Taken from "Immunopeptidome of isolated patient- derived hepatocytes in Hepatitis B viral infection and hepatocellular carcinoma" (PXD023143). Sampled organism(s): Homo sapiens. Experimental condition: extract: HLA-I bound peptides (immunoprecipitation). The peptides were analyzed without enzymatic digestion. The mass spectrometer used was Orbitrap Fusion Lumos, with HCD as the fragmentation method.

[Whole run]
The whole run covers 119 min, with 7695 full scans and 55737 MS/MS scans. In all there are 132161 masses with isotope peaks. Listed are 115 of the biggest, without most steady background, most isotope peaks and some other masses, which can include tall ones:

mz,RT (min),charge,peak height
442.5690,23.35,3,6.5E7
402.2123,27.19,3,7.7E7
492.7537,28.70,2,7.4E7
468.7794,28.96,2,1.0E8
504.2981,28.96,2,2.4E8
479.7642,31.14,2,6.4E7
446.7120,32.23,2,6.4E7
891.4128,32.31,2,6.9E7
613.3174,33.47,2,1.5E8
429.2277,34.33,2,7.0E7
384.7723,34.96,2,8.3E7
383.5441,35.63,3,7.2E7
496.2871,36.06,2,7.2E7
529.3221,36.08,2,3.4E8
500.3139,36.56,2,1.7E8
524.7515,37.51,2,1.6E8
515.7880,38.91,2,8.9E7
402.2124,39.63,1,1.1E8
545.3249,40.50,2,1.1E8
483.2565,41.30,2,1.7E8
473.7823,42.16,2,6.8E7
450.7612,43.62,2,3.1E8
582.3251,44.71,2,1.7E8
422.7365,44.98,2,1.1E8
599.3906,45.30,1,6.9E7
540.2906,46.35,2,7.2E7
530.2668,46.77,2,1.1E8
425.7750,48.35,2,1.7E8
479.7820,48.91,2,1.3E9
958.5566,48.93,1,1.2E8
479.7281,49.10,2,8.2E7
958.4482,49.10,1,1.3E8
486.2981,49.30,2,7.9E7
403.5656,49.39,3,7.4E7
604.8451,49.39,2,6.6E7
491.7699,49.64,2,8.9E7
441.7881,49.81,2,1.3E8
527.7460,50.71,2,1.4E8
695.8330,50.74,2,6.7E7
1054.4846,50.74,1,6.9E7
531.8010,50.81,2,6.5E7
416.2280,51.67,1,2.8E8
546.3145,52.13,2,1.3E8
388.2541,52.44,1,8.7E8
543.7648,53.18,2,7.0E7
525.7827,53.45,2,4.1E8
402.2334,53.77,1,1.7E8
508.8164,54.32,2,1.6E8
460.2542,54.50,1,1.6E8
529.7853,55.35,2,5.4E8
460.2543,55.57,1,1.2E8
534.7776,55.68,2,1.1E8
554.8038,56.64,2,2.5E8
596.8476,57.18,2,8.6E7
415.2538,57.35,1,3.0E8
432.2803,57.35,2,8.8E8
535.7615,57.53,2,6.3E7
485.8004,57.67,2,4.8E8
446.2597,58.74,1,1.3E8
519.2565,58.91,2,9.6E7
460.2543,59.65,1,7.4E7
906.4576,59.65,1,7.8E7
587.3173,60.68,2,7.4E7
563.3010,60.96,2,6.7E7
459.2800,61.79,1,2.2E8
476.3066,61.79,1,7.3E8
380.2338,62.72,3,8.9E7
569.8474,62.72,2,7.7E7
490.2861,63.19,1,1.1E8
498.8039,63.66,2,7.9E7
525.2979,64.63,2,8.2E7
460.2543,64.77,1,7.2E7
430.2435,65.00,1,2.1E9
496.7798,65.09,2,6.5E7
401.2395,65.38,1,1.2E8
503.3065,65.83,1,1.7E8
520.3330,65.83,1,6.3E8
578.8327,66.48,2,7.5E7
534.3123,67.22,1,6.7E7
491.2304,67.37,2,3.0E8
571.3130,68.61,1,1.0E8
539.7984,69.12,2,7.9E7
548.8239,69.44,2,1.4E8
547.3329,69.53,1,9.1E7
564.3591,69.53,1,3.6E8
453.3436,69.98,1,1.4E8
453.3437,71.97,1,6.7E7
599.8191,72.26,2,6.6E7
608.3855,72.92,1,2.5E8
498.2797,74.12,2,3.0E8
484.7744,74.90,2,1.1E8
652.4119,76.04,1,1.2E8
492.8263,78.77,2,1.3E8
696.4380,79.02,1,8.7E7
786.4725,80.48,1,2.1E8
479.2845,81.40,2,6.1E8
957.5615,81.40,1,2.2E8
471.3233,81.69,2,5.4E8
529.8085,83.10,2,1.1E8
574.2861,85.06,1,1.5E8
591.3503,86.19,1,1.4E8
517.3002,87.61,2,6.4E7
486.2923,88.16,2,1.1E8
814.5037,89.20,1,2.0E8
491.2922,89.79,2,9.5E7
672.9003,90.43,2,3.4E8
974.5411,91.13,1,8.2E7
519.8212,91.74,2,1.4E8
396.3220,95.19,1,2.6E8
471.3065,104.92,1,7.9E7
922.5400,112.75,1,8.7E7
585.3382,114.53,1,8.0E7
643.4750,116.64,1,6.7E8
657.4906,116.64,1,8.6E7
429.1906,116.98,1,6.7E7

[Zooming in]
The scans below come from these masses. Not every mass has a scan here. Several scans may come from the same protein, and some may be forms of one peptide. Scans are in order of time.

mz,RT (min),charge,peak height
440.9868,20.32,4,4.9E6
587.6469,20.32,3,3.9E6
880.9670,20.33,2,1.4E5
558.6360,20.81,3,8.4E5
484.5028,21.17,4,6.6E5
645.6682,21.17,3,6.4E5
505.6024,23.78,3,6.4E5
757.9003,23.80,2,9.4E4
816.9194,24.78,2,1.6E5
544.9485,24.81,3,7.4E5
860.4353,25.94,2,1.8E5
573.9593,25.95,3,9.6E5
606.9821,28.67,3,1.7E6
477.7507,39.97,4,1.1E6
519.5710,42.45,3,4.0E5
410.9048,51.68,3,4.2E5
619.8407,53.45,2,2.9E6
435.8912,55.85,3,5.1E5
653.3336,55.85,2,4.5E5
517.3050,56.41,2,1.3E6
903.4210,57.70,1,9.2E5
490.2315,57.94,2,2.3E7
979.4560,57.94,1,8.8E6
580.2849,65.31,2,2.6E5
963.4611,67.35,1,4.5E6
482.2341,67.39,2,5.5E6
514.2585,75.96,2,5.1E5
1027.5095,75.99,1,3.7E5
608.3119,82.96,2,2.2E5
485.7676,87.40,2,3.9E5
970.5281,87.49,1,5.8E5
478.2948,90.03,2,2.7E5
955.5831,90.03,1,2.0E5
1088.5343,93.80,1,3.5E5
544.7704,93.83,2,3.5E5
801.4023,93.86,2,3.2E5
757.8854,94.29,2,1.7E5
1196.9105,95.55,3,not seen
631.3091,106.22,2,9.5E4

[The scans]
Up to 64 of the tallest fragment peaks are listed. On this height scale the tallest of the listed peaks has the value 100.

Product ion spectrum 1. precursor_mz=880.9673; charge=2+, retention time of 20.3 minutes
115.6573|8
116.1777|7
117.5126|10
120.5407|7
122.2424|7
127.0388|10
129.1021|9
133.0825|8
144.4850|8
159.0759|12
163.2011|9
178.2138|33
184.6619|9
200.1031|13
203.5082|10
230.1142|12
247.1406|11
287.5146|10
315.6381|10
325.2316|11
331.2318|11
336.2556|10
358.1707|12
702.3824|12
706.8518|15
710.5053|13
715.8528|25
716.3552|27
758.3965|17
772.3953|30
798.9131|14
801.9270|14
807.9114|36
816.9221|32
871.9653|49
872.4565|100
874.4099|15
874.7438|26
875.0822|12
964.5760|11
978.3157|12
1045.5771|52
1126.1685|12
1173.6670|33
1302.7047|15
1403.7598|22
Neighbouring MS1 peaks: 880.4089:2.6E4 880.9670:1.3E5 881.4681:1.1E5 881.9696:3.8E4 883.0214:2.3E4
Ranked matches: {"SAAQTEKGGRTQSQLAK": "99%"}
Source protein: Glutaryl-CoA dehydrogenase, mitochondrial (GCDH, Q92947)
Matched peaks: 872.4565 -> parent-NH3++ | 1045.5771 -> y10 | 871.9653 -> parent-H2O++ | 807.9114 -> b16++ | 1173.6670 -> y11 | 772.3953 -> b15++ | 716.3552 -> b7 | 715.8528 -> b14++ | 1403.7598 -> y13 | 758.3965 -> y7-NH3 | 706.8518 -> b14-H2O++ | 1302.7047 -> y12 | 801.9270 -> y15++ | 798.9131 -> b16-H2O++ | 200.1031 -> AQ internal | 702.3824 -> y13++ | 159.0759 -> b2 | 358.1707 -> b4 | 230.1142 -> b3 | 331.2318 -> y3 | 129.1021 -> y1-H2O

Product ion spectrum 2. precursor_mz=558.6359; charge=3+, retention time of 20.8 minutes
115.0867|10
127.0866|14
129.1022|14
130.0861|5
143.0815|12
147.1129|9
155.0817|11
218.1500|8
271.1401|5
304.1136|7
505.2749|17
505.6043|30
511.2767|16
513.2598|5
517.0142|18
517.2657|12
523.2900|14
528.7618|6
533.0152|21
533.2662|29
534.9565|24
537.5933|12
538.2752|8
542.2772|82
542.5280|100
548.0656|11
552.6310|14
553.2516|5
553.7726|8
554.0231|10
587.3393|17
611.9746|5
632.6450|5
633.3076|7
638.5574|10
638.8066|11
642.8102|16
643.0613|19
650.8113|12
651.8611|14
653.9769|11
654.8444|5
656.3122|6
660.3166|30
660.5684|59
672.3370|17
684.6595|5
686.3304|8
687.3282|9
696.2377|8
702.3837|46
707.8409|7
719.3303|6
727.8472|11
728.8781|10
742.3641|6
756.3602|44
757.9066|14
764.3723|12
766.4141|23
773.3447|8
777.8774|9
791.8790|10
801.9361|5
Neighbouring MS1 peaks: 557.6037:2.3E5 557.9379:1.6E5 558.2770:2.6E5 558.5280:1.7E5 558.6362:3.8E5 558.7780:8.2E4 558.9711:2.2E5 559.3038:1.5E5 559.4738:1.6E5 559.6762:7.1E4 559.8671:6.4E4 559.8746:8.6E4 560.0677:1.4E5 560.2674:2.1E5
Relative to scan 1, the neutral mass is about 87.03 Da lighter. Recurring here: that scan's y13++ and y15++. Moved by the same mass, divided by the ion's charge: scan 1's b3 to 143.0815 (b2 here), b4 to 271.1401 (b3 here), b14++ to 672.3370 (b13++ here), b15++ to 728.8781 (b14++ here).
Ranked matches: {"AAQTEKGGRTQSQLAK": "99%"}
Source protein: Glutaryl-CoA dehydrogenase, mitochondrial (GCDH, Q92947)
Matched peaks: 702.3837 -> y13++ | 534.9565 -> y15+++ | 766.4141 -> y14++ | 672.3370 -> b13++ | 587.3393 -> y11++ | 511.2767 -> y14+++ | 523.2900 -> y10++ | 552.6310 -> parent-H2O+++ | 129.1022 -> y1-H2O | 757.9066 -> y14-NH3++ | 651.8611 -> y12++ | 143.0815 -> b2 | 115.0867 -> a2 | 728.8781 -> b14++ | 147.1129 -> y1 | 218.1500 -> y2 | 271.1401 -> b3 | 130.0861 -> y1-NH3 | 801.9361 -> y15++

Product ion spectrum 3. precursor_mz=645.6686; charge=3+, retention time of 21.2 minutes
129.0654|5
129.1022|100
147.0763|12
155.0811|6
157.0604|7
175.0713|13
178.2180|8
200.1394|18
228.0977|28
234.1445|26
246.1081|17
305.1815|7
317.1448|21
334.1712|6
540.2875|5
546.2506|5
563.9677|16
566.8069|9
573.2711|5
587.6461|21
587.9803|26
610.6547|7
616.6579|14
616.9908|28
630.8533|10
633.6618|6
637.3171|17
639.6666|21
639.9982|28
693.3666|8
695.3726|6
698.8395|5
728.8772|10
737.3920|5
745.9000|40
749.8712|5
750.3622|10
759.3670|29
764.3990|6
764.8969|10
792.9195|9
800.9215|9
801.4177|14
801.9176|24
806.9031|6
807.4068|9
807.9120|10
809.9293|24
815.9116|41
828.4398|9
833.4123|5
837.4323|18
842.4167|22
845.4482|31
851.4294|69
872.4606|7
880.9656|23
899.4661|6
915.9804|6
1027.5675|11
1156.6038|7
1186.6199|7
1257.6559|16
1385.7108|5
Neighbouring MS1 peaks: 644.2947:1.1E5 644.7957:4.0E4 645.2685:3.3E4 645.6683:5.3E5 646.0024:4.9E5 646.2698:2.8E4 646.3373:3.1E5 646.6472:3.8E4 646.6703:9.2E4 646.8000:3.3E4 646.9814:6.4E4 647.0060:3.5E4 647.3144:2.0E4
Ranked matches: {"SSAAQTEKGGRTQSQLAKS": "99%"}
Source protein: Glutaryl-CoA dehydrogenase, mitochondrial (GCDH, Q92947)
Matched peaks: 851.4294 -> b17++ | 815.9116 -> b16++ | 745.9000 -> y14++ | 845.4482 -> y16++ | 759.3670 -> b15++ | 616.9908 -> y18+++ isotope | 228.0977 -> b3-H2O | 639.9982 -> parent-NH3+++ | 587.9803 -> y17+++ isotope | 234.1445 -> y2 | 801.9176 -> y15-NH3++ isotope | 809.9293 -> y15++ | 880.9656 -> y17++ | 639.6666 -> parent-H2O+++ | 587.6461 -> y17+++ | 317.1448 -> b4 | 200.1394 -> AK internal | 246.1081 -> b3 | 563.9677 -> y16+++ | 616.6579 -> y18+++ | 801.4177 -> y15-NH3++ | 175.0713 -> b2 | 147.0763 -> a2 | 630.8533 -> y12++ | 807.9120 -> b16-H2O++ 2nd isotope | 750.3622 -> b15-H2O++ | 566.8069 -> y11++ | 807.4068 -> b16-H2O++ isotope | 800.9215 -> y15-H2O++ | 305.1815 -> y3 | 157.0604 -> b2-H2O | 806.9031 -> b16-H2O++ | 695.3726 -> y13++ | 546.2506 -> b6 | 737.3920 -> y14-NH3++

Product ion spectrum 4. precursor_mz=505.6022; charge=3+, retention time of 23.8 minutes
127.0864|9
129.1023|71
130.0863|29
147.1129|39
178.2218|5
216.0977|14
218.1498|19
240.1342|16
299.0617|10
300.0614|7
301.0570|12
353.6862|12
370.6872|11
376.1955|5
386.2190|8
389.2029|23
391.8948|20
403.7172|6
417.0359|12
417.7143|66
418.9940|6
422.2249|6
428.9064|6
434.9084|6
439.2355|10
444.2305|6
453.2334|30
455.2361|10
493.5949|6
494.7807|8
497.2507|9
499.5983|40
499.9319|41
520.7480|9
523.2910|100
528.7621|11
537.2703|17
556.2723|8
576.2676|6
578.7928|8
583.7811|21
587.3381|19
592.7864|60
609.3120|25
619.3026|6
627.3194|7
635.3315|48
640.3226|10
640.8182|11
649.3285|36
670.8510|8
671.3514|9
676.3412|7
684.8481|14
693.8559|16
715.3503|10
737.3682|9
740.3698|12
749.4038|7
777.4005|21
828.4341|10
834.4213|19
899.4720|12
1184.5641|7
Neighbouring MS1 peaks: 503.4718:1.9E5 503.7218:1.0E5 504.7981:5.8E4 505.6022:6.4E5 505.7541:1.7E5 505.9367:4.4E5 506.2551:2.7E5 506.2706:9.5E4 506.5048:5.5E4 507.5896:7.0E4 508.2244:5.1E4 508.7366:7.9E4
Against scan 2, this peptide measures about 159.10 Da lighter. Shared peaks include that scan's y1, y2, y10++ and y11++. Shifted by that mass, divided by the ion's charge: that scan's b13++ to 592.7864 (b11++ here), b14++ to 649.3285 (b12++ here).
Ranked matches: {"(pyro)-QTEKGGRTQSQLAK": "99%"}
Source protein: Glutaryl-CoA dehydrogenase, mitochondrial (GCDH, Q92947)
Matched peaks: 523.2910 -> y10++ | 129.1023 -> y1-H2O | 592.7864 -> b11++ | 499.9319 -> parent-NH3+++ | 499.5983 -> parent-H2O+++ | 147.1129 -> y1 | 649.3285 -> b12++ | 130.0863 -> y1-NH3 | 583.7811 -> b11-H2O++ | 391.8948 -> y11+++ | 587.3381 -> y11++ | 218.1498 -> y2 | 684.8481 -> b13++ | 216.0977 -> QS internal | 740.3698 -> b7 | 370.6872 -> b7++ | 528.7621 -> b10++ | 640.8182 -> b12-NH3++ | 640.3226 -> b12-H2O++ | 494.7807 -> y9++ | 1184.5641 -> b11 | 434.9084 -> y12+++

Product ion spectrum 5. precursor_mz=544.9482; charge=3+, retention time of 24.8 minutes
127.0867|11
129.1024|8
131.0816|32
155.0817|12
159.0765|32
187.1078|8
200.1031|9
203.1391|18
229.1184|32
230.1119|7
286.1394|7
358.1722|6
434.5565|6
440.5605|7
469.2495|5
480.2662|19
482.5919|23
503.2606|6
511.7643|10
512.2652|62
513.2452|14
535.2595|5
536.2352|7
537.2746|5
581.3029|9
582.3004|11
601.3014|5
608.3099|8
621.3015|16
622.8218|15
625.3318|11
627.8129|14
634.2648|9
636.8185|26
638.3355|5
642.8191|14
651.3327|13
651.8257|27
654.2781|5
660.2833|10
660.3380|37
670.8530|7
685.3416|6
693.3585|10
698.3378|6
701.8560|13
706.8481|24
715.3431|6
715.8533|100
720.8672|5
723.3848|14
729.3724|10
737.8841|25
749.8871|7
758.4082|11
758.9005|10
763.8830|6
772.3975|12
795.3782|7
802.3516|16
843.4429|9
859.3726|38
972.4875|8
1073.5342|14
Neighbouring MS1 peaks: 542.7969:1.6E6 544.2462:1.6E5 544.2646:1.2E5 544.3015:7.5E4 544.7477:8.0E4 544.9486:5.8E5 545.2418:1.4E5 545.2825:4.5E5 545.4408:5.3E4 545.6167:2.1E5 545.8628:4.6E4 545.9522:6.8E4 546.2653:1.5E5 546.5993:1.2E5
Compared with scan 1, the neutral mass is about 128.10 Da lighter. Recurring here: that scan's b2, b3, b4, b14++ and b15++. Moved by the same mass, divided by the ion's charge: scan 1's y3 to 203.1391 (y2 here), y13++ to 638.3355 (y12++ here), y15++ to 737.8841 (y14++ here).
Ranked matches: {"SAAQTEKGGRTQSQLA": "90%"}
Source protein: Glutaryl-CoA dehydrogenase, mitochondrial (GCDH, Q92947)
Matched peaks: 715.8533 -> b14++ | 159.0765 -> b2 | 131.0816 -> a2 | 651.8257 -> b13++ | 737.8841 -> y14++ | 706.8481 -> b14-H2O++ | 203.1391 -> y2 | 642.8191 -> b13-H2O++ | 772.3975 -> b15++ | 729.3724 -> y14-NH3++ | 693.3585 -> y13-H2O++ | 608.3099 -> b12++ | 230.1119 -> b3 | 763.8830 -> b15-NH3++ | 358.1722 -> b4 | 638.3355 -> y12++

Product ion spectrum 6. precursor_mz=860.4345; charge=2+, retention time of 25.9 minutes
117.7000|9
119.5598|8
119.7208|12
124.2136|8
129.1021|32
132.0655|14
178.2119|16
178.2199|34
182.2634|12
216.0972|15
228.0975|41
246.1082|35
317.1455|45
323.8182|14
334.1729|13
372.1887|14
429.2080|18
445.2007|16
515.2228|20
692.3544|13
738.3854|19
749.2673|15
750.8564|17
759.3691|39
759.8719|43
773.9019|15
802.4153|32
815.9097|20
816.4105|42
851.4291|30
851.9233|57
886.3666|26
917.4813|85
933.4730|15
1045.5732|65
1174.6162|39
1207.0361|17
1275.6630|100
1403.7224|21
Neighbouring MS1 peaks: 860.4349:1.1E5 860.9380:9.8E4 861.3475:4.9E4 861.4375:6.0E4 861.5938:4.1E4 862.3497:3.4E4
Relative to scan 5, the neutral mass is about 87.03 Da heavier. Moved by the same mass, divided by the ion's charge: that scan's b2 to 246.1082 (b3 here), b3 to 317.1455 (b4 here), b4 to 445.2007 (b5 here), b14++ to 759.3691 (b15++ here), b15++ to 815.9097 (b16++ here).
Ranked matches: {"SSAAQTEKGGRTQSQLA": "99%"}
Source protein: Glutaryl-CoA dehydrogenase, mitochondrial (GCDH, Q92947)
Matched peaks: 1275.6630 -> y12 | 917.4813 -> y9 | 1045.5732 -> y10 | 851.9233 -> parent-NH3++ | 317.1455 -> b4 | 759.8719 -> b15++ isotope | 228.0975 -> b3-H2O | 759.3691 -> b15++ | 1174.6162 -> y11 | 246.1082 -> b3 | 851.4291 -> parent-H2O++ | 1403.7224 -> y13 | 815.9097 -> b16++ | 750.8564 -> b15-NH3++ | 445.2007 -> b5 | 216.0972 -> QS internal | 372.1887 -> AAQT internal

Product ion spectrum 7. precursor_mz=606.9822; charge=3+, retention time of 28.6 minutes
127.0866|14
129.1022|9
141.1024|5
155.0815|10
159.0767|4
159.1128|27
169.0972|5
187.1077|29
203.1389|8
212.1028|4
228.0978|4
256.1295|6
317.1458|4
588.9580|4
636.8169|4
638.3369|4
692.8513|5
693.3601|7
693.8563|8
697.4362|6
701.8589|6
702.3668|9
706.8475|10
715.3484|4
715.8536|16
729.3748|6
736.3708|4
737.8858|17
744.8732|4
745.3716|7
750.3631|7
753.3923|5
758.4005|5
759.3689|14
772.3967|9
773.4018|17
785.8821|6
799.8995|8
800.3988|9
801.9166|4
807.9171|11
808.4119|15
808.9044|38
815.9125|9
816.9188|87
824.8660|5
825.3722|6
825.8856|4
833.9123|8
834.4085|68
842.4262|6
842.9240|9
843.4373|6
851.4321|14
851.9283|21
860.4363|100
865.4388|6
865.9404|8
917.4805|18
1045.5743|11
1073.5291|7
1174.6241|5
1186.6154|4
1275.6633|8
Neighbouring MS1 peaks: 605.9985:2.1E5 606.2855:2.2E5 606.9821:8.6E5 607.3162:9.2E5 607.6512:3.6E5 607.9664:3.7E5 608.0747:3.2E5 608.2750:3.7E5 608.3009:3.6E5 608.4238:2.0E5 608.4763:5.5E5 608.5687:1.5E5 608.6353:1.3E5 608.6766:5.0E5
Compared with scan 6, the neutral mass is about 99.07 Da heavier. The peaks in common include that scan's y9, y10, y11 and y12. Shifted by that mass, divided by the ion's charge: that scan's b15++ to 808.9044 (b16++ here), b16++ to 865.4388 (b17++ here).
Ranked matches: {"VSSAAQTEKGGRTQSQLA": "99%"}
Source protein: Glutaryl-CoA dehydrogenase, mitochondrial (GCDH, Q92947)
Matched peaks: 860.4363 -> y17++ | 816.9188 -> y16++ | 808.9044 -> b16++ | 187.1077 -> b2 | 159.1128 -> a2 | 851.9283 -> y17-NH3++ | 917.4805 -> y9 | 737.8858 -> y14++ | 773.4018 -> y15++ | 808.4119 -> y16-NH3++ | 851.4321 -> y17-H2O++ | 1045.5743 -> y10 | 807.9171 -> y16-H2O++ | 800.3988 -> b16-H2O++ isotope | 702.3668 -> y13++ | 693.8563 -> y13-NH3++ | 799.8995 -> b16-H2O++ | 1275.6633 -> y12 | 203.1389 -> y2 | 865.9404 -> b17++ isotope | 693.3601 -> y13-H2O++ | 843.4373 -> y8-NH3 | 865.4388 -> b17++ | 256.1295 -> b3-H2O | 729.3748 -> y14-NH3++ | 169.0972 -> b2-H2O | 1174.6241 -> y11 | 692.8513 -> b14-NH3++ | 317.1458 -> TQS internal | 159.0767 -> SA internal | 744.8732 -> b15++ | 638.3369 -> y12++

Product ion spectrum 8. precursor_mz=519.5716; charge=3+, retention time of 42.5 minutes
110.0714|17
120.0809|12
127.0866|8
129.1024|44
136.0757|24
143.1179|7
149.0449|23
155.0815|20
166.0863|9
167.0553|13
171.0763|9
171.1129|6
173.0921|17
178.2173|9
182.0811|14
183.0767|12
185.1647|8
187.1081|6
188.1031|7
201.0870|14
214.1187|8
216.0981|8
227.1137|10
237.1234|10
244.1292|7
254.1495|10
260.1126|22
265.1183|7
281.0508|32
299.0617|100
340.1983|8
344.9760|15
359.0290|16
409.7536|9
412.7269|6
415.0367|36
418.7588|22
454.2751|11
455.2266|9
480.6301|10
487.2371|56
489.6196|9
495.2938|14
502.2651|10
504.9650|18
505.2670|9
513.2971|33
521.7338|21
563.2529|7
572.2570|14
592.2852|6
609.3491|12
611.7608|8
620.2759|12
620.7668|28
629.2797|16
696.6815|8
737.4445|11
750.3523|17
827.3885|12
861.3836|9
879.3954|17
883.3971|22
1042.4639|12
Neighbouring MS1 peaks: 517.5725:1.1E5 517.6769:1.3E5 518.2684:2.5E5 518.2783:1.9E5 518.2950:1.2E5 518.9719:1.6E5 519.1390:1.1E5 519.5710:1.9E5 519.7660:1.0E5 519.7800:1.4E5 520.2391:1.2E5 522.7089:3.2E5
Ranked matches: {"EAVNTYEGTHDIHA": "99%"}
Source protein: Glutaryl-CoA dehydrogenase, mitochondrial (GCDH, Q92947)
Matched peaks: 620.7668 -> y11-NH3++ | 136.0757 -> imm Y | 521.7338 -> y9++ | 750.3523 -> y7 | 879.3954 -> y8 | 173.0921 -> a2 | 110.0714 -> imm H | 629.2797 -> y11++ | 572.2570 -> y10++ | 201.0870 -> b2 | 1042.4639 -> y9 | 620.2759 -> y11-H2O++ | 183.0767 -> b2-H2O | 227.1137 -> y2 | 861.3836 -> y8-H2O | 455.2266 -> y4 | 340.1983 -> y3 | 563.2529 -> y10-H2O++ | 592.2852 -> y5

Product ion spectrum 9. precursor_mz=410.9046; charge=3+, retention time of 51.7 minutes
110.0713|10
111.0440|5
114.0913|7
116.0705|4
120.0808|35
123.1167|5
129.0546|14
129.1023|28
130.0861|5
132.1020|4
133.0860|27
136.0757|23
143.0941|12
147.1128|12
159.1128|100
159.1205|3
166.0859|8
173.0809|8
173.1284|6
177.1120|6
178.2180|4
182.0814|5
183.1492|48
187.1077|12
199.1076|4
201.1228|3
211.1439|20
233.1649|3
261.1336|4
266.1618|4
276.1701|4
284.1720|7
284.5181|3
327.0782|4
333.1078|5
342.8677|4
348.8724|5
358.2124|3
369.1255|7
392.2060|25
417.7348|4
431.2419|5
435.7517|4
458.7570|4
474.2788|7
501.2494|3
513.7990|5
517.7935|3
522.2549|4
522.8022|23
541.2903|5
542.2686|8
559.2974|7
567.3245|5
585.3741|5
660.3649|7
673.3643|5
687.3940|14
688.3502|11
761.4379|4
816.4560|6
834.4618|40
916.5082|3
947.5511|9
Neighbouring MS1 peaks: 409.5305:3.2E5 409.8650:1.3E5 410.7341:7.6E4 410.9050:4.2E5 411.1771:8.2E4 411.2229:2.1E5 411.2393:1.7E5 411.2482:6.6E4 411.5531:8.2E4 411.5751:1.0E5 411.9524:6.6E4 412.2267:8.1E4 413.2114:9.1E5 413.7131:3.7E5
Ranked matches: {"SVPIFKQFHK": "99%"}
Source protein: Vigilin (HDLBP, Q00341)
Matched peaks: 159.1128 -> a2 | 183.1492 -> PI-CO internal | 834.4618 -> y6 | 120.0808 -> imm F | 129.1023 -> y1-H2O | 522.8022 -> y8++ | 211.1439 -> PI internal | 687.3940 -> y5 | 147.1128 -> y1 | 187.1077 -> b2 | 110.0713 -> imm H | 542.2686 -> y4-NH3 | 559.2974 -> y4 | 284.1720 -> y2 | 348.8724 -> y8+++ | 130.0861 -> y1-NH3 | 431.2419 -> y3 | 541.2903 -> y4-H2O | 417.7348 -> y6++ | 266.1618 -> y2-H2O | 276.1701 -> FK internal | 761.4379 -> PIFKQF internal | 358.2124 -> PIF internal

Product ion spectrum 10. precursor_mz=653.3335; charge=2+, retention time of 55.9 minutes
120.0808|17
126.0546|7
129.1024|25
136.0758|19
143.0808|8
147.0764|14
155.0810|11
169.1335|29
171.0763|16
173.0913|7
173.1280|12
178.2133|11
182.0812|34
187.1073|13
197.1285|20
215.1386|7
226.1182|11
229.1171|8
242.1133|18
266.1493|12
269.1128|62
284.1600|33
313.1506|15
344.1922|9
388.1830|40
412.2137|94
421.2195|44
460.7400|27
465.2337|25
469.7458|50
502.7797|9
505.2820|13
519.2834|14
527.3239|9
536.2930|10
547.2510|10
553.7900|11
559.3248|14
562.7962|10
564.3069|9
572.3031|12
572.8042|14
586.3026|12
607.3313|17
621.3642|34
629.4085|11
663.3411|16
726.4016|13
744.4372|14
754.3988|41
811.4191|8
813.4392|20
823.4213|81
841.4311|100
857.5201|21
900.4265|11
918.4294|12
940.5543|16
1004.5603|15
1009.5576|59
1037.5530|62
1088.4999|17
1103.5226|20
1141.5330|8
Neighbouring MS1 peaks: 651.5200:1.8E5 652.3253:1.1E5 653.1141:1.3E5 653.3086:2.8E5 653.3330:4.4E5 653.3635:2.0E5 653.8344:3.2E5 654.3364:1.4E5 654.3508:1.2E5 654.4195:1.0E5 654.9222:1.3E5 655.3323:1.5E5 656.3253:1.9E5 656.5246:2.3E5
Ranked matches: {"RLHEAFSPVSY": "99%"}
Source protein: Coagulation factor XII (F12, P00748)
Matched peaks: 841.4311 -> b7 | 412.2137 -> b7-H2O++ | 823.4213 -> b7-H2O | 269.1128 -> y2 | 1037.5530 -> b9 | 1009.5576 -> a9 | 469.7458 -> b8++ | 421.2195 -> b7++ | 754.3988 -> b6 | 182.0812 -> y1 | 284.1600 -> SPV internal | 169.1335 -> PV-CO internal | 460.7400 -> b8-H2O++ | 465.2337 -> y4 | 197.1285 -> PV internal | 813.4392 -> a7 | 136.0758 -> imm Y | 120.0808 -> imm F | 607.3313 -> b5 | 519.2834 -> b9++ | 726.4016 -> a6 | 187.1073 -> VS internal | 266.1493 -> SPV-H2O internal | 553.7900 -> b10-H2O++ | 536.2930 -> b4 | 562.7962 -> b10++

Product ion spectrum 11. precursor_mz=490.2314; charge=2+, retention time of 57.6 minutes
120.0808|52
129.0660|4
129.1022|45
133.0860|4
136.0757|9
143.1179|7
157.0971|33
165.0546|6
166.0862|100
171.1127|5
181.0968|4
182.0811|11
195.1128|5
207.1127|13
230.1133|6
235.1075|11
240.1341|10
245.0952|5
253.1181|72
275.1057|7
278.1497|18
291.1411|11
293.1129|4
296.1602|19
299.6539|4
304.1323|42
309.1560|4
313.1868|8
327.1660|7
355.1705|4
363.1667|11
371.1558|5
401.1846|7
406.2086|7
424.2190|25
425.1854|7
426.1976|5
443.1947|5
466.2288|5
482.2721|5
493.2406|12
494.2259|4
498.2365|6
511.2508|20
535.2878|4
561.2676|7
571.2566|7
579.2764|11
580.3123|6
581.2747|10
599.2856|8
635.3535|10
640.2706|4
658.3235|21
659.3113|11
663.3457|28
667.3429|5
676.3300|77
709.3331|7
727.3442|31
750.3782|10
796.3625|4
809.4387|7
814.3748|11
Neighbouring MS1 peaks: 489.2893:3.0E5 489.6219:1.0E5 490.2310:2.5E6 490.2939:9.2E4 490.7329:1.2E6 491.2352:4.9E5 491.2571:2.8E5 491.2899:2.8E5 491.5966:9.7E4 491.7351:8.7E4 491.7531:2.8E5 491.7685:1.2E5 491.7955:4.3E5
Ranked matches: {"GVM(ox)PPTQSF": "99%"}
Source protein: ERBB receptor feedback inhibitor 1 (ERRFI1, Q9UJM3)
Matched peaks: 166.0862 -> y1 | 676.3300 -> y6 | 253.1181 -> y2 | 120.0808 -> imm F | 129.1022 -> a2 | 304.1323 -> b3 | 157.0971 -> b2 | 727.3442 -> b7 | 663.3457 -> b7-CH4SO | 424.2190 -> PPTQ internal | 658.3235 -> y6-H2O | 511.2508 -> PPTQS internal | 296.1602 -> PPT internal | 278.1497 -> PPT-H2O internal | 363.1667 -> y3-H2O | 235.1075 -> y2-H2O | 579.2764 -> y5 | 814.3748 -> b8 | 750.3782 -> b8-CH4SO | 581.2747 -> b6-H2O | 240.1341 -> b3-CH4SO | 599.2856 -> b6 | 401.1846 -> b4 | 327.1660 -> PTQ internal | 709.3331 -> b7-H2O | 561.2676 -> y5-H2O | 230.1133 -> TQ internal | 498.2365 -> b5 | 195.1128 -> PP internal | 245.0952 -> M(ox)P internal | 443.1947 -> M(ox)PPT internal | 796.3625 -> b8-H2O | 309.1560 -> PTQ-H2O internal | 535.2878 -> b6-CH4SO

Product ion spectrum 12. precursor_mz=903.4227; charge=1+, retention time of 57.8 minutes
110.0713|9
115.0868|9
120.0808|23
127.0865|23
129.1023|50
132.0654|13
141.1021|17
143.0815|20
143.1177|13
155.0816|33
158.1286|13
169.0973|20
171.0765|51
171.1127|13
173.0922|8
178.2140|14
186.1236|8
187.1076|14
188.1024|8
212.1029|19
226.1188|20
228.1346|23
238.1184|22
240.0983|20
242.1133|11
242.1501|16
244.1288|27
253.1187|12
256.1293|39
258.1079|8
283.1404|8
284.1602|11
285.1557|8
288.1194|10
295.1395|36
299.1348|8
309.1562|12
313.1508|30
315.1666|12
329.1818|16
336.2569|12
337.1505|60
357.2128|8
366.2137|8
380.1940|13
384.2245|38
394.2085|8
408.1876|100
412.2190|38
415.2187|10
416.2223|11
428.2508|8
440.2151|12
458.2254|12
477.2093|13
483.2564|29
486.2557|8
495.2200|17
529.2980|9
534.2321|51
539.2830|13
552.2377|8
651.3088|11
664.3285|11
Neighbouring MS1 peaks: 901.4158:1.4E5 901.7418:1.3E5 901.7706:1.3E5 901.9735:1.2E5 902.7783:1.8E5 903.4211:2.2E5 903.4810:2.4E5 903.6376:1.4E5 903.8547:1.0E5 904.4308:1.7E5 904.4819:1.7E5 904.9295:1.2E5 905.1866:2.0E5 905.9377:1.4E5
Ranked matches: {"(pyro)-QQPASGVAY": "99%"}
Source protein: Zinc finger RNA-binding protein (ZFR, Q96KR1)
Matched peaks: 408.1876 -> b4 | 337.1505 -> b3 | 534.2321 -> b6-H2O | 256.1293 -> PAS internal | 412.2190 -> PASGV internal | 313.1508 -> PASG internal | 483.2564 -> PASGVA internal | 244.1288 -> SGV internal | 228.1346 -> GVA internal | 238.1184 -> PAS-H2O internal | 226.1188 -> SGV-H2O internal | 240.0983 -> b2 | 212.1029 -> a2 | 495.2200 -> b5 | 380.1940 -> a4 | 477.2093 -> b5-H2O | 315.1666 -> ASGV internal | 253.1187 -> y2 | 309.1562 -> a3 | 651.3088 -> b7 | 664.3285 -> y7 | 552.2377 -> b6

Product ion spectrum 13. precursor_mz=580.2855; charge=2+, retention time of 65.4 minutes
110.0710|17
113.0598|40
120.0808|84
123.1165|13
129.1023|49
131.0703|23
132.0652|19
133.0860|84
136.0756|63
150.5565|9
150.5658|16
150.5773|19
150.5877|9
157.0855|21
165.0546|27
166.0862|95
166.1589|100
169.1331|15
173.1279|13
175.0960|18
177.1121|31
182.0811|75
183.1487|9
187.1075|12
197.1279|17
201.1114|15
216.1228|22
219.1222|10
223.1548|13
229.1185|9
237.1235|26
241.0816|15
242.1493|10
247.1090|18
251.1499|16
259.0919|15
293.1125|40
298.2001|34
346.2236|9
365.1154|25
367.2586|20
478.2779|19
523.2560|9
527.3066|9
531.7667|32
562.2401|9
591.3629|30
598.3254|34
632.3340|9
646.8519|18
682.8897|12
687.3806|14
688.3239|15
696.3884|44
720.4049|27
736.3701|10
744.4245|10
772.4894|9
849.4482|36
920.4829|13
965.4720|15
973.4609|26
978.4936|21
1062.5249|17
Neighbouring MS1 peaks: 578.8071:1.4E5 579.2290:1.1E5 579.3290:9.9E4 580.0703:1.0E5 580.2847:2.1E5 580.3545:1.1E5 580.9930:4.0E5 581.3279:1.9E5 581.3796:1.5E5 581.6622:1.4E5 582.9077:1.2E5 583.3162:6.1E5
Ranked matches: {"HILNLEEEY": "99%"}
Source protein: Vigilin (HDLBP, Q00341)
Matched peaks: 182.0811 -> y1 | 136.0756 -> imm Y | 293.1125 -> y2-H2O | 849.4482 -> b7 | 591.3629 -> b5 | 720.4049 -> b6 | 978.4936 -> b8 | 478.2779 -> b4 | 110.0710 -> imm H | 251.1499 -> b2 | 223.1548 -> a2 | 346.2236 -> b3-H2O

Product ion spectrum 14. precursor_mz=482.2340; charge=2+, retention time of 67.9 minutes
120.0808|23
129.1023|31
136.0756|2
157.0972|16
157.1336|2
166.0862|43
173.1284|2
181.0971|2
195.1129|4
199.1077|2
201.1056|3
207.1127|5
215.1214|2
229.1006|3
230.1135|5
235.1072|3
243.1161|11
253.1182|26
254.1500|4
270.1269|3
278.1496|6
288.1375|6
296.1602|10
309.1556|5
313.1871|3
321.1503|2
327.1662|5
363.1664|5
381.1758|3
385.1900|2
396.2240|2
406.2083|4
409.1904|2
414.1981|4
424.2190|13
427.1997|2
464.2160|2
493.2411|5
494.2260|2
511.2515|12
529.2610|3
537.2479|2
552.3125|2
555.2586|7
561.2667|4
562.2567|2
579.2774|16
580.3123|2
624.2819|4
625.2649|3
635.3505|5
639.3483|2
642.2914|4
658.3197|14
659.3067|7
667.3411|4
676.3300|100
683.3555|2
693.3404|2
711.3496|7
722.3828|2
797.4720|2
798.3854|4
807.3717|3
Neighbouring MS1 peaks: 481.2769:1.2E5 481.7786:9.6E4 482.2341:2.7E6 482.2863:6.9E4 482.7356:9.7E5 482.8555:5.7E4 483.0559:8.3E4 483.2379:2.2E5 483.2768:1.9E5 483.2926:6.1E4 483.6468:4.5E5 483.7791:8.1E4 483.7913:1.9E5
Compared with scan 11, the neutral mass is about 15.99 Da lighter. Recurring here: that scan's b2, y1, y2, y5 and y6. Moved by the same mass: that scan's b3 to 288.1375, b4 to 385.1900, b7 to 711.3496, b8 to 798.3854.
Ranked matches: {"GVMPPTQSF": "99%"}
Source protein: ERBB receptor feedback inhibitor 1 (ERRFI1, Q9UJM3)
Matched peaks: 676.3300 -> y6 | 166.0862 -> y1 | 129.1023 -> a2 | 253.1182 -> y2 | 120.0808 -> imm F | 579.2774 -> y5 | 157.0972 -> b2 | 658.3197 -> y6-H2O | 424.2190 -> PPTQ internal | 511.2515 -> PPTQS internal | 296.1602 -> PPT internal | 659.3067 -> y6-NH3 | 711.3496 -> b7 | 278.1496 -> PPT-H2O internal | 288.1375 -> b3 | 327.1662 -> PTQ internal | 230.1135 -> TQ internal | 309.1556 -> PTQ-H2O internal | 363.1664 -> y3-H2O | 798.3854 -> b8 | 561.2667 -> y5-H2O | 195.1129 -> PP internal | 414.1981 -> PTQS internal | 201.1056 -> MP-CO internal | 229.1006 -> MP internal | 235.1072 -> y2-H2O | 270.1269 -> b3-H2O | 381.1758 -> y3 | 807.3717 -> y7 | 385.1900 -> b4 | 181.0971 -> PT-H2O internal | 199.1077 -> PT internal | 427.1997 -> MPPT internal | 683.3555 -> a7 | 693.3404 -> b7-H2O | 464.2160 -> y4-H2O

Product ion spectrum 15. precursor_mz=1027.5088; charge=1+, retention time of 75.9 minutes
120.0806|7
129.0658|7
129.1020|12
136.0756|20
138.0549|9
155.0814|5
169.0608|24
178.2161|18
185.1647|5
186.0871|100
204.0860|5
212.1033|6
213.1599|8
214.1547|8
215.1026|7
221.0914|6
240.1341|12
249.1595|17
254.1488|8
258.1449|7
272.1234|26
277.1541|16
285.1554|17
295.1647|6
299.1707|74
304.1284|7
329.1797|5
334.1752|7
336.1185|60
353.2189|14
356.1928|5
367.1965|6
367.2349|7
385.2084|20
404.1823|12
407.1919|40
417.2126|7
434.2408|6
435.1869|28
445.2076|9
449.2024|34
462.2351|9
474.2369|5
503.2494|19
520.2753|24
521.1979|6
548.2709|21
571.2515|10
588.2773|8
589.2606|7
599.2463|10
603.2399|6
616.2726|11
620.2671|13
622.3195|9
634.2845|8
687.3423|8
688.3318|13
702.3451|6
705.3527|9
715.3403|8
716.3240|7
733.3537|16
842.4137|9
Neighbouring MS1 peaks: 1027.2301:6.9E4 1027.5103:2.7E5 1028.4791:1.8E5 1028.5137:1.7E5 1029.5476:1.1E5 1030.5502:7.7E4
Ranked matches: {"GQIYGDVLY": "99%"}
Source protein: 3-beta-hydroxysteroid-Delta(8),Delta(7)-isomerase (EBP, Q15125)
Matched peaks: 186.0871 -> b2 | 299.1707 -> b3 | 336.1185 -> YGD internal | 449.2024 -> IYGD internal | 435.1869 -> YGDV internal | 272.1234 -> GDV internal | 548.2709 -> y5-H2O | 136.0756 -> imm Y | 385.2084 -> GDVL internal | 277.1541 -> y2-H2O | 733.3537 -> b7 | 616.2726 -> b6-H2O | 462.2351 -> b4 | 705.3527 -> a7 | 445.2076 -> b4-NH3 | 634.2845 -> b6 | 715.3403 -> b7-H2O | 716.3240 -> b7-NH3 | 334.1752 -> IYG internal | 295.1647 -> y2 | 434.2408 -> a4

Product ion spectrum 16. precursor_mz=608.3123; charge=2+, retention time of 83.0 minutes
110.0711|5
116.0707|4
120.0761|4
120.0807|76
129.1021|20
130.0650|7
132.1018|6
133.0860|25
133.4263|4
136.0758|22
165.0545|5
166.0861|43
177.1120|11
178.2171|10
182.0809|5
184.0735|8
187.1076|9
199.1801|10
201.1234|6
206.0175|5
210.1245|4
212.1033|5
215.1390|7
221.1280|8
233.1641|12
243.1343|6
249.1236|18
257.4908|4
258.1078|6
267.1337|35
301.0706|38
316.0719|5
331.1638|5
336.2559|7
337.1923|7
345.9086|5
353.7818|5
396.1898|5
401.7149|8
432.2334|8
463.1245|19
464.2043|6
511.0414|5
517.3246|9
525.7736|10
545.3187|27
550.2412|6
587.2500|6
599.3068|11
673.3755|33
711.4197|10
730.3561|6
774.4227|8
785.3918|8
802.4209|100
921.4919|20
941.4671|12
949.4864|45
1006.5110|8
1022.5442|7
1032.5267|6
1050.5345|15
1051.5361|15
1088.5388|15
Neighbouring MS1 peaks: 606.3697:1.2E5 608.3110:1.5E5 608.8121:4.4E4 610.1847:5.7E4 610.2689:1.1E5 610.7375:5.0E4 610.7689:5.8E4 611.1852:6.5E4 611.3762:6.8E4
Ranked matches: {"RQFIQEFTF": "99%"}
Source protein: Trafficking protein particle complex subunit 8 (TRAPPC8, Q9Y2L5)
Matched peaks: 802.4209 -> b6 | 120.0807 -> imm F | 949.4864 -> b7 | 166.0861 -> y1 | 267.1337 -> y2 | 673.3755 -> b5 | 545.3187 -> b4 | 921.4919 -> a7 | 249.1236 -> y2-H2O | 1051.5361 -> b8 isotope | 1050.5345 -> b8 | 599.3068 -> parent-H2O++ | 525.7736 -> b8++ | 517.3246 -> a4 | 785.3918 -> b6-NH3 | 774.4227 -> a6 | 432.2334 -> b3 | 401.7149 -> b6++ | 337.1923 -> b5++ | 1022.5442 -> a8 | 258.1078 -> QE internal | 1032.5267 -> b8-H2O | 396.1898 -> y3-H2O

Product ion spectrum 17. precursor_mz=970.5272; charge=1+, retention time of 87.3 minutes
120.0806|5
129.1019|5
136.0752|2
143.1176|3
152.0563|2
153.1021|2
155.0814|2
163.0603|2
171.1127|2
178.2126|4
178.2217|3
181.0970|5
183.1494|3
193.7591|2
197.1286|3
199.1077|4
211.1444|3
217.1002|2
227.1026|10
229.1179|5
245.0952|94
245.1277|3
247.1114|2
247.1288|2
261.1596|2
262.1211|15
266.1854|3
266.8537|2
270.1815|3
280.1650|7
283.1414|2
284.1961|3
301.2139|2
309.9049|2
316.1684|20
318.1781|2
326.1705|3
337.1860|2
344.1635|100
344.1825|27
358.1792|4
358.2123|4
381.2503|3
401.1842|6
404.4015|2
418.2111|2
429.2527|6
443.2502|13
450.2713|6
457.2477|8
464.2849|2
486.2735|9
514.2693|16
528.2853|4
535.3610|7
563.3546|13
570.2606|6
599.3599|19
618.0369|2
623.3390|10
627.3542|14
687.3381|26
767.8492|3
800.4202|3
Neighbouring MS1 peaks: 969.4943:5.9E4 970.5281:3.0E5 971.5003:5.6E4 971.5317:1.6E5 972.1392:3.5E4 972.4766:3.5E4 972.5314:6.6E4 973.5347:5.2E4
Ranked matches: {"GILPM(ox)VPEV": "99%"}
Source protein: Double-stranded RNA-binding protein Staufen homolog 1 (STAU1, O95793)
Matched peaks: 344.1825 -> y3 | 687.3381 -> y6 | 599.3599 -> a6 | 627.3542 -> b6 | 563.3546 -> b6-CH4SO | 443.2502 -> y4 | 623.3390 -> y6-CH4SO | 229.1179 -> y2-H2O | 528.2853 -> b5 | 284.1961 -> b3 | 143.1176 -> a2 | 800.4202 -> y7 | 326.1705 -> y3-H2O | 381.2503 -> b4 | 171.1127 -> b2 | 464.2849 -> b5-CH4SO | 247.1288 -> y2

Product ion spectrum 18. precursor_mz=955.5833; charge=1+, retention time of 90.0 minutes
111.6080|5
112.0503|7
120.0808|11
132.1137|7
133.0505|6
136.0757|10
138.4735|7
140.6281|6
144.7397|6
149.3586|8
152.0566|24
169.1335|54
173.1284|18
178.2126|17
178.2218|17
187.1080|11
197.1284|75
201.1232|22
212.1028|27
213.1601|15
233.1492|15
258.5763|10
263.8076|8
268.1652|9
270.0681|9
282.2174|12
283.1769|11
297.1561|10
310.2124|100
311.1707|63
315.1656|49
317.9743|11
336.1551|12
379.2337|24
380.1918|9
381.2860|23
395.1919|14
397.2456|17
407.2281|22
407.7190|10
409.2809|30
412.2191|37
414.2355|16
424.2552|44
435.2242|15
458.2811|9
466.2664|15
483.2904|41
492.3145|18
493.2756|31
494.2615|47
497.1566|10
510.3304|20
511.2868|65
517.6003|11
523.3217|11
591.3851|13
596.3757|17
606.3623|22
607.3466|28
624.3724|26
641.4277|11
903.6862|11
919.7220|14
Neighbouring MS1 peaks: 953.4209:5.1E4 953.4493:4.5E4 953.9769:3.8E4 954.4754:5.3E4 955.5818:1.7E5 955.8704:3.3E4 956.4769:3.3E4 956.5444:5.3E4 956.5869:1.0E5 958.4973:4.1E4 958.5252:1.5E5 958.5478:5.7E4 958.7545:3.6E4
Ranked matches: {"SLNPVIVTL": "99%"}
Source protein: Fibrocystin (PKHD1, P08F94)
Matched peaks: 310.2124 -> PVI internal | 511.2868 -> b5 | 311.1707 -> NPV internal | 315.1656 -> b3 | 494.2615 -> b5-NH3 | 424.2552 -> LNPV internal | 483.2904 -> a5 | 412.2191 -> b4 | 493.2756 -> b5-H2O | 409.2809 -> PVIV internal | 607.3466 -> b6-NH3 | 624.3724 -> b6 | 201.1232 -> b2 | 606.3623 -> b6-H2O | 510.3304 -> PVIVT internal | 173.1284 -> a2 | 596.3757 -> a6 | 233.1492 -> y2 | 395.1919 -> b4-NH3 | 641.4277 -> y6

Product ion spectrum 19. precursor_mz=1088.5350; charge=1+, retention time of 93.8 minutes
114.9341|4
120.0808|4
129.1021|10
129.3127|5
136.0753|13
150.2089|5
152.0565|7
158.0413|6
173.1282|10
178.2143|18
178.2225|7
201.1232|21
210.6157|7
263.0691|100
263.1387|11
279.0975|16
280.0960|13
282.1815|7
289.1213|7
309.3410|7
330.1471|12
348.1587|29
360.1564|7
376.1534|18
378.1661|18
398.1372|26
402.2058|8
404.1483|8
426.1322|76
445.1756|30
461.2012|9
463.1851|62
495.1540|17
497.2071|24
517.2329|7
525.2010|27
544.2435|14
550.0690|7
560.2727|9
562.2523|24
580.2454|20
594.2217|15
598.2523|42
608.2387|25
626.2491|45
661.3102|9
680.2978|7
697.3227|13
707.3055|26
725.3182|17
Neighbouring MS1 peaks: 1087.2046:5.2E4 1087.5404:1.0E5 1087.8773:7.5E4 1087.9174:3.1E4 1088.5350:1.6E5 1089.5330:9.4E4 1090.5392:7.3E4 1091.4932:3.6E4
Ranked matches: {"SIM(ox)DYVVFV": "99%"}
Source protein: Sodium-dependent multivitamin transporter (SLC5A6, Q9Y289)
Matched peaks: 426.1322 -> M(ox)DY internal | 463.1851 -> b4 | 626.2491 -> b5 | 598.2523 -> a5 | 445.1756 -> b4-H2O | 348.1587 -> b3 | 525.2010 -> M(ox)DYV internal | 707.3055 -> b6-H2O | 608.2387 -> b5-H2O | 562.2523 -> b5-CH4SO | 201.1232 -> b2 | 376.1534 -> IM(ox)D internal | 378.1661 -> DYV internal | 725.3182 -> b6 | 697.3227 -> a6 | 136.0753 -> imm Y | 173.1282 -> a2 | 120.0808 -> imm F

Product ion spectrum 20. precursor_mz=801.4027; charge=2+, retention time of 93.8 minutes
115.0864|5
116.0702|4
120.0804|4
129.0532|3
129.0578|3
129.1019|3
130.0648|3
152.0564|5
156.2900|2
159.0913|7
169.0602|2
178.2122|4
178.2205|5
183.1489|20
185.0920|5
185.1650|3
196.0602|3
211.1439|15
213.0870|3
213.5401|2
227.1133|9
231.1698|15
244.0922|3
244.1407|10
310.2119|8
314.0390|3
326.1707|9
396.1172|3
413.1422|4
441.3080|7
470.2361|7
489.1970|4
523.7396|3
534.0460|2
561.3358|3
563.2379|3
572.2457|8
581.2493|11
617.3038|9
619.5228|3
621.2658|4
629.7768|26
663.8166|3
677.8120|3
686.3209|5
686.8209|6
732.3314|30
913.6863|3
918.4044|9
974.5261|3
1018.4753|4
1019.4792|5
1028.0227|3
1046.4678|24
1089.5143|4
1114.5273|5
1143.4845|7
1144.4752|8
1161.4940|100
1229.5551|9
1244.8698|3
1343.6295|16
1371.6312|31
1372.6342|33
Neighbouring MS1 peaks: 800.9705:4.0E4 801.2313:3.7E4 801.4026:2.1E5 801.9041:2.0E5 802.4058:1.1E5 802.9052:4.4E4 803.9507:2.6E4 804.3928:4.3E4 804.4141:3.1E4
Ranked matches: {"SRPEFDWQDPLVL": "99%"}
Source protein: Glutaryl-CoA dehydrogenase, mitochondrial (GCDH, Q92947)
Matched peaks: 1161.4940 -> b9 | 1372.6342 -> b11 isotope | 1371.6312 -> b11 | 732.3314 -> b6 | 629.7768 -> b10++ | 1046.4678 -> b8 | 183.1489 -> PL-CO internal | 1343.6295 -> a11 | 211.1439 -> PL internal | 231.1698 -> y2 | 581.2493 -> b9++ | 244.1407 -> b2 | 326.1707 -> DPL internal | 227.1133 -> b2-NH3 | 617.3038 -> b5 | 918.4044 -> b7 | 572.2457 -> b9-H2O++ | 310.2119 -> PLV internal | 1144.4752 -> b9-NH3 | 441.3080 -> y4 | 159.0913 -> imm W | 470.2361 -> b4 | 1143.4845 -> b9-H2O | 686.8209 -> b11++ isotope | 185.0920 -> DP-CO internal | 1019.4792 -> a8 isotope | 686.3209 -> b11++ | 621.2658 -> b10-NH3++ | 120.0804 -> imm F | 1018.4753 -> a8 | 489.1970 -> PEFD internal | 677.8120 -> b11-NH3++ | 213.0870 -> DP internal | 244.0922 -> QD internal | 523.7396 -> b8++

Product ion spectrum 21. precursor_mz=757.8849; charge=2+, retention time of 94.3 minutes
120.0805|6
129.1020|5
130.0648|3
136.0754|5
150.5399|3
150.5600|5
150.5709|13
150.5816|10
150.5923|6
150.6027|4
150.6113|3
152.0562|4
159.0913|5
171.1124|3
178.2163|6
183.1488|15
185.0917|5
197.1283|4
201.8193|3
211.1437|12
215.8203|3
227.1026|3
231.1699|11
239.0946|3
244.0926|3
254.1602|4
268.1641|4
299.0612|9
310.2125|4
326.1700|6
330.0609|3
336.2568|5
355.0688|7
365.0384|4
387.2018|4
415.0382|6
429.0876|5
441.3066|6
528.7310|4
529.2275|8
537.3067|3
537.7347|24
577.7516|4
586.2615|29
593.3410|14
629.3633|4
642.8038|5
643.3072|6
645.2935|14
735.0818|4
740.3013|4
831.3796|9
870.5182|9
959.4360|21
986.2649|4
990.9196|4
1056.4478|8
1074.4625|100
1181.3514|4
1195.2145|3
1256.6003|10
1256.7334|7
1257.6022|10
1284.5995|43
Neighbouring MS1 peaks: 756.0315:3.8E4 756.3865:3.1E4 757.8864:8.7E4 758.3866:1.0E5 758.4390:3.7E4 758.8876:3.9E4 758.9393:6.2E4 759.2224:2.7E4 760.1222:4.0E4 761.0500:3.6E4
Compared with scan 20, the neutral mass is about 87.04 Da lighter. The peaks in common include scan 20's y2 and y4. Moved by the same mass, divided by the ion's charge: scan 20's b6 to 645.2935 (b5 here), b7 to 831.3796 (b6 here), b8 to 959.4360 (b7 here), b9 to 1074.4625 (b8 here), b9++ to 537.7347 (b8++ here).
Ranked matches: {"RPEFDWQDPLVL": "99%"}
Source protein: Glutaryl-CoA dehydrogenase, mitochondrial (GCDH, Q92947)
Matched peaks: 1074.4625 -> b8 | 1284.5995 -> b10 | 586.2615 -> b9++ | 537.7347 -> b8++ | 959.4360 -> b7 | 183.1488 -> PL-CO internal | 645.2935 -> b5 | 211.1437 -> PL internal | 231.1699 -> y2 | 1257.6022 -> a10 isotope | 1256.6003 -> a10 | 831.3796 -> b6 | 1056.4478 -> b8-H2O | 643.3072 -> b10++ isotope | 441.3066 -> y4 | 120.0805 -> imm F | 326.1700 -> DPL internal | 642.8038 -> b10++ | 159.0913 -> imm W | 528.7310 -> b8-H2O++ | 310.2125 -> PLV internal | 254.1602 -> b2 | 577.7516 -> b9-NH3++ | 227.1026 -> PE internal | 244.0926 -> QD internal

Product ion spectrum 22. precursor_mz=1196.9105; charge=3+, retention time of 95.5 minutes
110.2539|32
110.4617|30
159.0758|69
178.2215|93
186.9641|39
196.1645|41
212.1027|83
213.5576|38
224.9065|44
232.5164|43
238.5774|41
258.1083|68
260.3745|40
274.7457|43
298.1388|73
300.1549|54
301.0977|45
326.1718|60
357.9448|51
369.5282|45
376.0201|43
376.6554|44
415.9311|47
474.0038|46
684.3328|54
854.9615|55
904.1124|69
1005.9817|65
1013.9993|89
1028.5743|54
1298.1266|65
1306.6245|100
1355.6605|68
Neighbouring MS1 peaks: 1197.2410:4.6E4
Ranked matches: no peptide assigned

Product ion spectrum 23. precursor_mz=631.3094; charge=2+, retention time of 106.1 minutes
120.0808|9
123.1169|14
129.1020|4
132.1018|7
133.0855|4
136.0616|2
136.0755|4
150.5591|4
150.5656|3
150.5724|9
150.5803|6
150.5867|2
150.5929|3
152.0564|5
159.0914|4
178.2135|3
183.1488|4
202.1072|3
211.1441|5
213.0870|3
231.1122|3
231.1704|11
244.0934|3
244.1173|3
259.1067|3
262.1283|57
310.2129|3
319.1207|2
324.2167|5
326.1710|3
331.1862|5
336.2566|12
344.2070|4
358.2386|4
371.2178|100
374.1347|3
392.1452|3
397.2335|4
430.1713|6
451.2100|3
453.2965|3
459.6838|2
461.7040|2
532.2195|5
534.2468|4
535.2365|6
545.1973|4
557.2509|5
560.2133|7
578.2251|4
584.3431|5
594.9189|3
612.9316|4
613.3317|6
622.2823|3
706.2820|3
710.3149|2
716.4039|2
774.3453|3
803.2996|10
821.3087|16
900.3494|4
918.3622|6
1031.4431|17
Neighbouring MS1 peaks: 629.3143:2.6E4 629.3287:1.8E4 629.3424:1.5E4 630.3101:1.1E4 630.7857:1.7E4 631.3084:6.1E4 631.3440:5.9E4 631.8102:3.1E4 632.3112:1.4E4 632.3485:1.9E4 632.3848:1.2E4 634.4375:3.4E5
Compared with scan 21, the neutral mass is about 253.15 Da lighter. Recurring here: scan 21's y2. Shifted by that mass: that scan's b5 to 392.1452 (b3 here), b6 to 578.2251 (b4 here), b7 to 706.2820 (b5 here), b8 to 821.3087 (b6 here), b10 to 1031.4431 (b8 here).
Ranked matches: {"EFDWQDPLVL": "99%"}
Source protein: Glutaryl-CoA dehydrogenase, mitochondrial (GCDH, Q92947)
Matched peaks: 1031.4431 -> b8 | 821.3087 -> b6 | 231.1704 -> y2 | 803.2996 -> b6-H2O | 120.0808 -> imm F | 132.1018 -> y1 | 560.2133 -> b4-H2O | 918.3622 -> b7 | 430.1713 -> DWQ internal | 159.0914 -> imm W | 545.1973 -> DWQD internal | 578.2251 -> b4 | 900.3494 -> b7-H2O | 392.1452 -> b3 | 374.1347 -> b3-H2O | 259.1067 -> b2-H2O | 310.2129 -> PLV internal | 706.2820 -> b5 | 326.1710 -> DPL internal

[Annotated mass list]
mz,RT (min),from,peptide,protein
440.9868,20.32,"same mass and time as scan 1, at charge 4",SAAQTEKGGRTQSQLAK,GCDH
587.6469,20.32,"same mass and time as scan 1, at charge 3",SAAQTEKGGRTQSQLAK,GCDH
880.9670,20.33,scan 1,SAAQTEKGGRTQSQLAK,GCDH
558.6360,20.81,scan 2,AAQTEKGGRTQSQLAK,GCDH
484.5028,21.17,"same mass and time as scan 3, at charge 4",SSAAQTEKGGRTQSQLAKS,GCDH
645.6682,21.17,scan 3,SSAAQTEKGGRTQSQLAKS,GCDH
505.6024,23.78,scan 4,(pyro)-QTEKGGRTQSQLAK,GCDH
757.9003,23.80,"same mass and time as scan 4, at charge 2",(pyro)-QTEKGGRTQSQLAK,GCDH
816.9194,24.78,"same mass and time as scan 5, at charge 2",SAAQTEKGGRTQSQLA,GCDH
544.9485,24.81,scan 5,SAAQTEKGGRTQSQLA,GCDH
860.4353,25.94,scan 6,SSAAQTEKGGRTQSQLA,GCDH
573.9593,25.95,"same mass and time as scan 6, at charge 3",SSAAQTEKGGRTQSQLA,GCDH
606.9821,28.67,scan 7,VSSAAQTEKGGRTQSQLA,GCDH
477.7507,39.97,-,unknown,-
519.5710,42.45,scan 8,EAVNTYEGTHDIHA,GCDH
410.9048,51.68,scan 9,SVPIFKQFHK,HDLBP
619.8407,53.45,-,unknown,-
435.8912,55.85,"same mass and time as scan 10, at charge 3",RLHEAFSPVSY,F12
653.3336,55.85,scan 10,RLHEAFSPVSY,F12
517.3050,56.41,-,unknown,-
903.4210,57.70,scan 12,(pyro)-QQPASGVAY,ZFR
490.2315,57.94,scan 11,GVM(ox)PPTQSF,ERRFI1
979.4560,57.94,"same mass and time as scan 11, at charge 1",GVM(ox)PPTQSF,ERRFI1
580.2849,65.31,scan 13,HILNLEEEY,HDLBP
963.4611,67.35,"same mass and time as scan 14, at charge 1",GVMPPTQSF,ERRFI1
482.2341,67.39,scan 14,GVMPPTQSF,ERRFI1
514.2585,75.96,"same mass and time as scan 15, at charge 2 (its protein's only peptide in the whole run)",GQIYGDVLY,EBP (rests on one peptide)
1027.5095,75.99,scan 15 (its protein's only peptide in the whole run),GQIYGDVLY,EBP (rests on one peptide)
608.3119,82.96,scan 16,RQFIQEFTF,TRAPPC8
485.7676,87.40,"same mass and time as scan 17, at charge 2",GILPM(ox)VPEV,STAU1
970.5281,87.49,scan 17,GILPM(ox)VPEV,STAU1
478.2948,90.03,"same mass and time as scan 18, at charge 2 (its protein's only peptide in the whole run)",SLNPVIVTL,PKHD1 (rests on one peptide)
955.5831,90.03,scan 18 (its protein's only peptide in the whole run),SLNPVIVTL,PKHD1 (rests on one peptide)
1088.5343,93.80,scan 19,SIM(ox)DYVVFV,SLC5A6
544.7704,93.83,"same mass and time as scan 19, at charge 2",SIM(ox)DYVVFV,SLC5A6
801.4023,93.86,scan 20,SRPEFDWQDPLVL,GCDH
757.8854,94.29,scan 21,RPEFDWQDPLVL,GCDH
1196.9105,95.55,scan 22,unknown,-
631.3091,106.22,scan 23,EFDWQDPLVL,GCDH

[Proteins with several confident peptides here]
- Scans 1, 2, 3, 4, 5, 6, 7, 8, 20, 21 and 23: 11 peptides of Glutaryl-CoA dehydrogenase, mitochondrial (GCDH, Q92947). These scans cover residues 24-56 and 408-421 of its 438 residues.
- Scans 9 and 13: 2 peptides of Vigilin (HDLBP, Q00341). These scans cover residues 585-594 and 1189-1197 of its 1268 residues.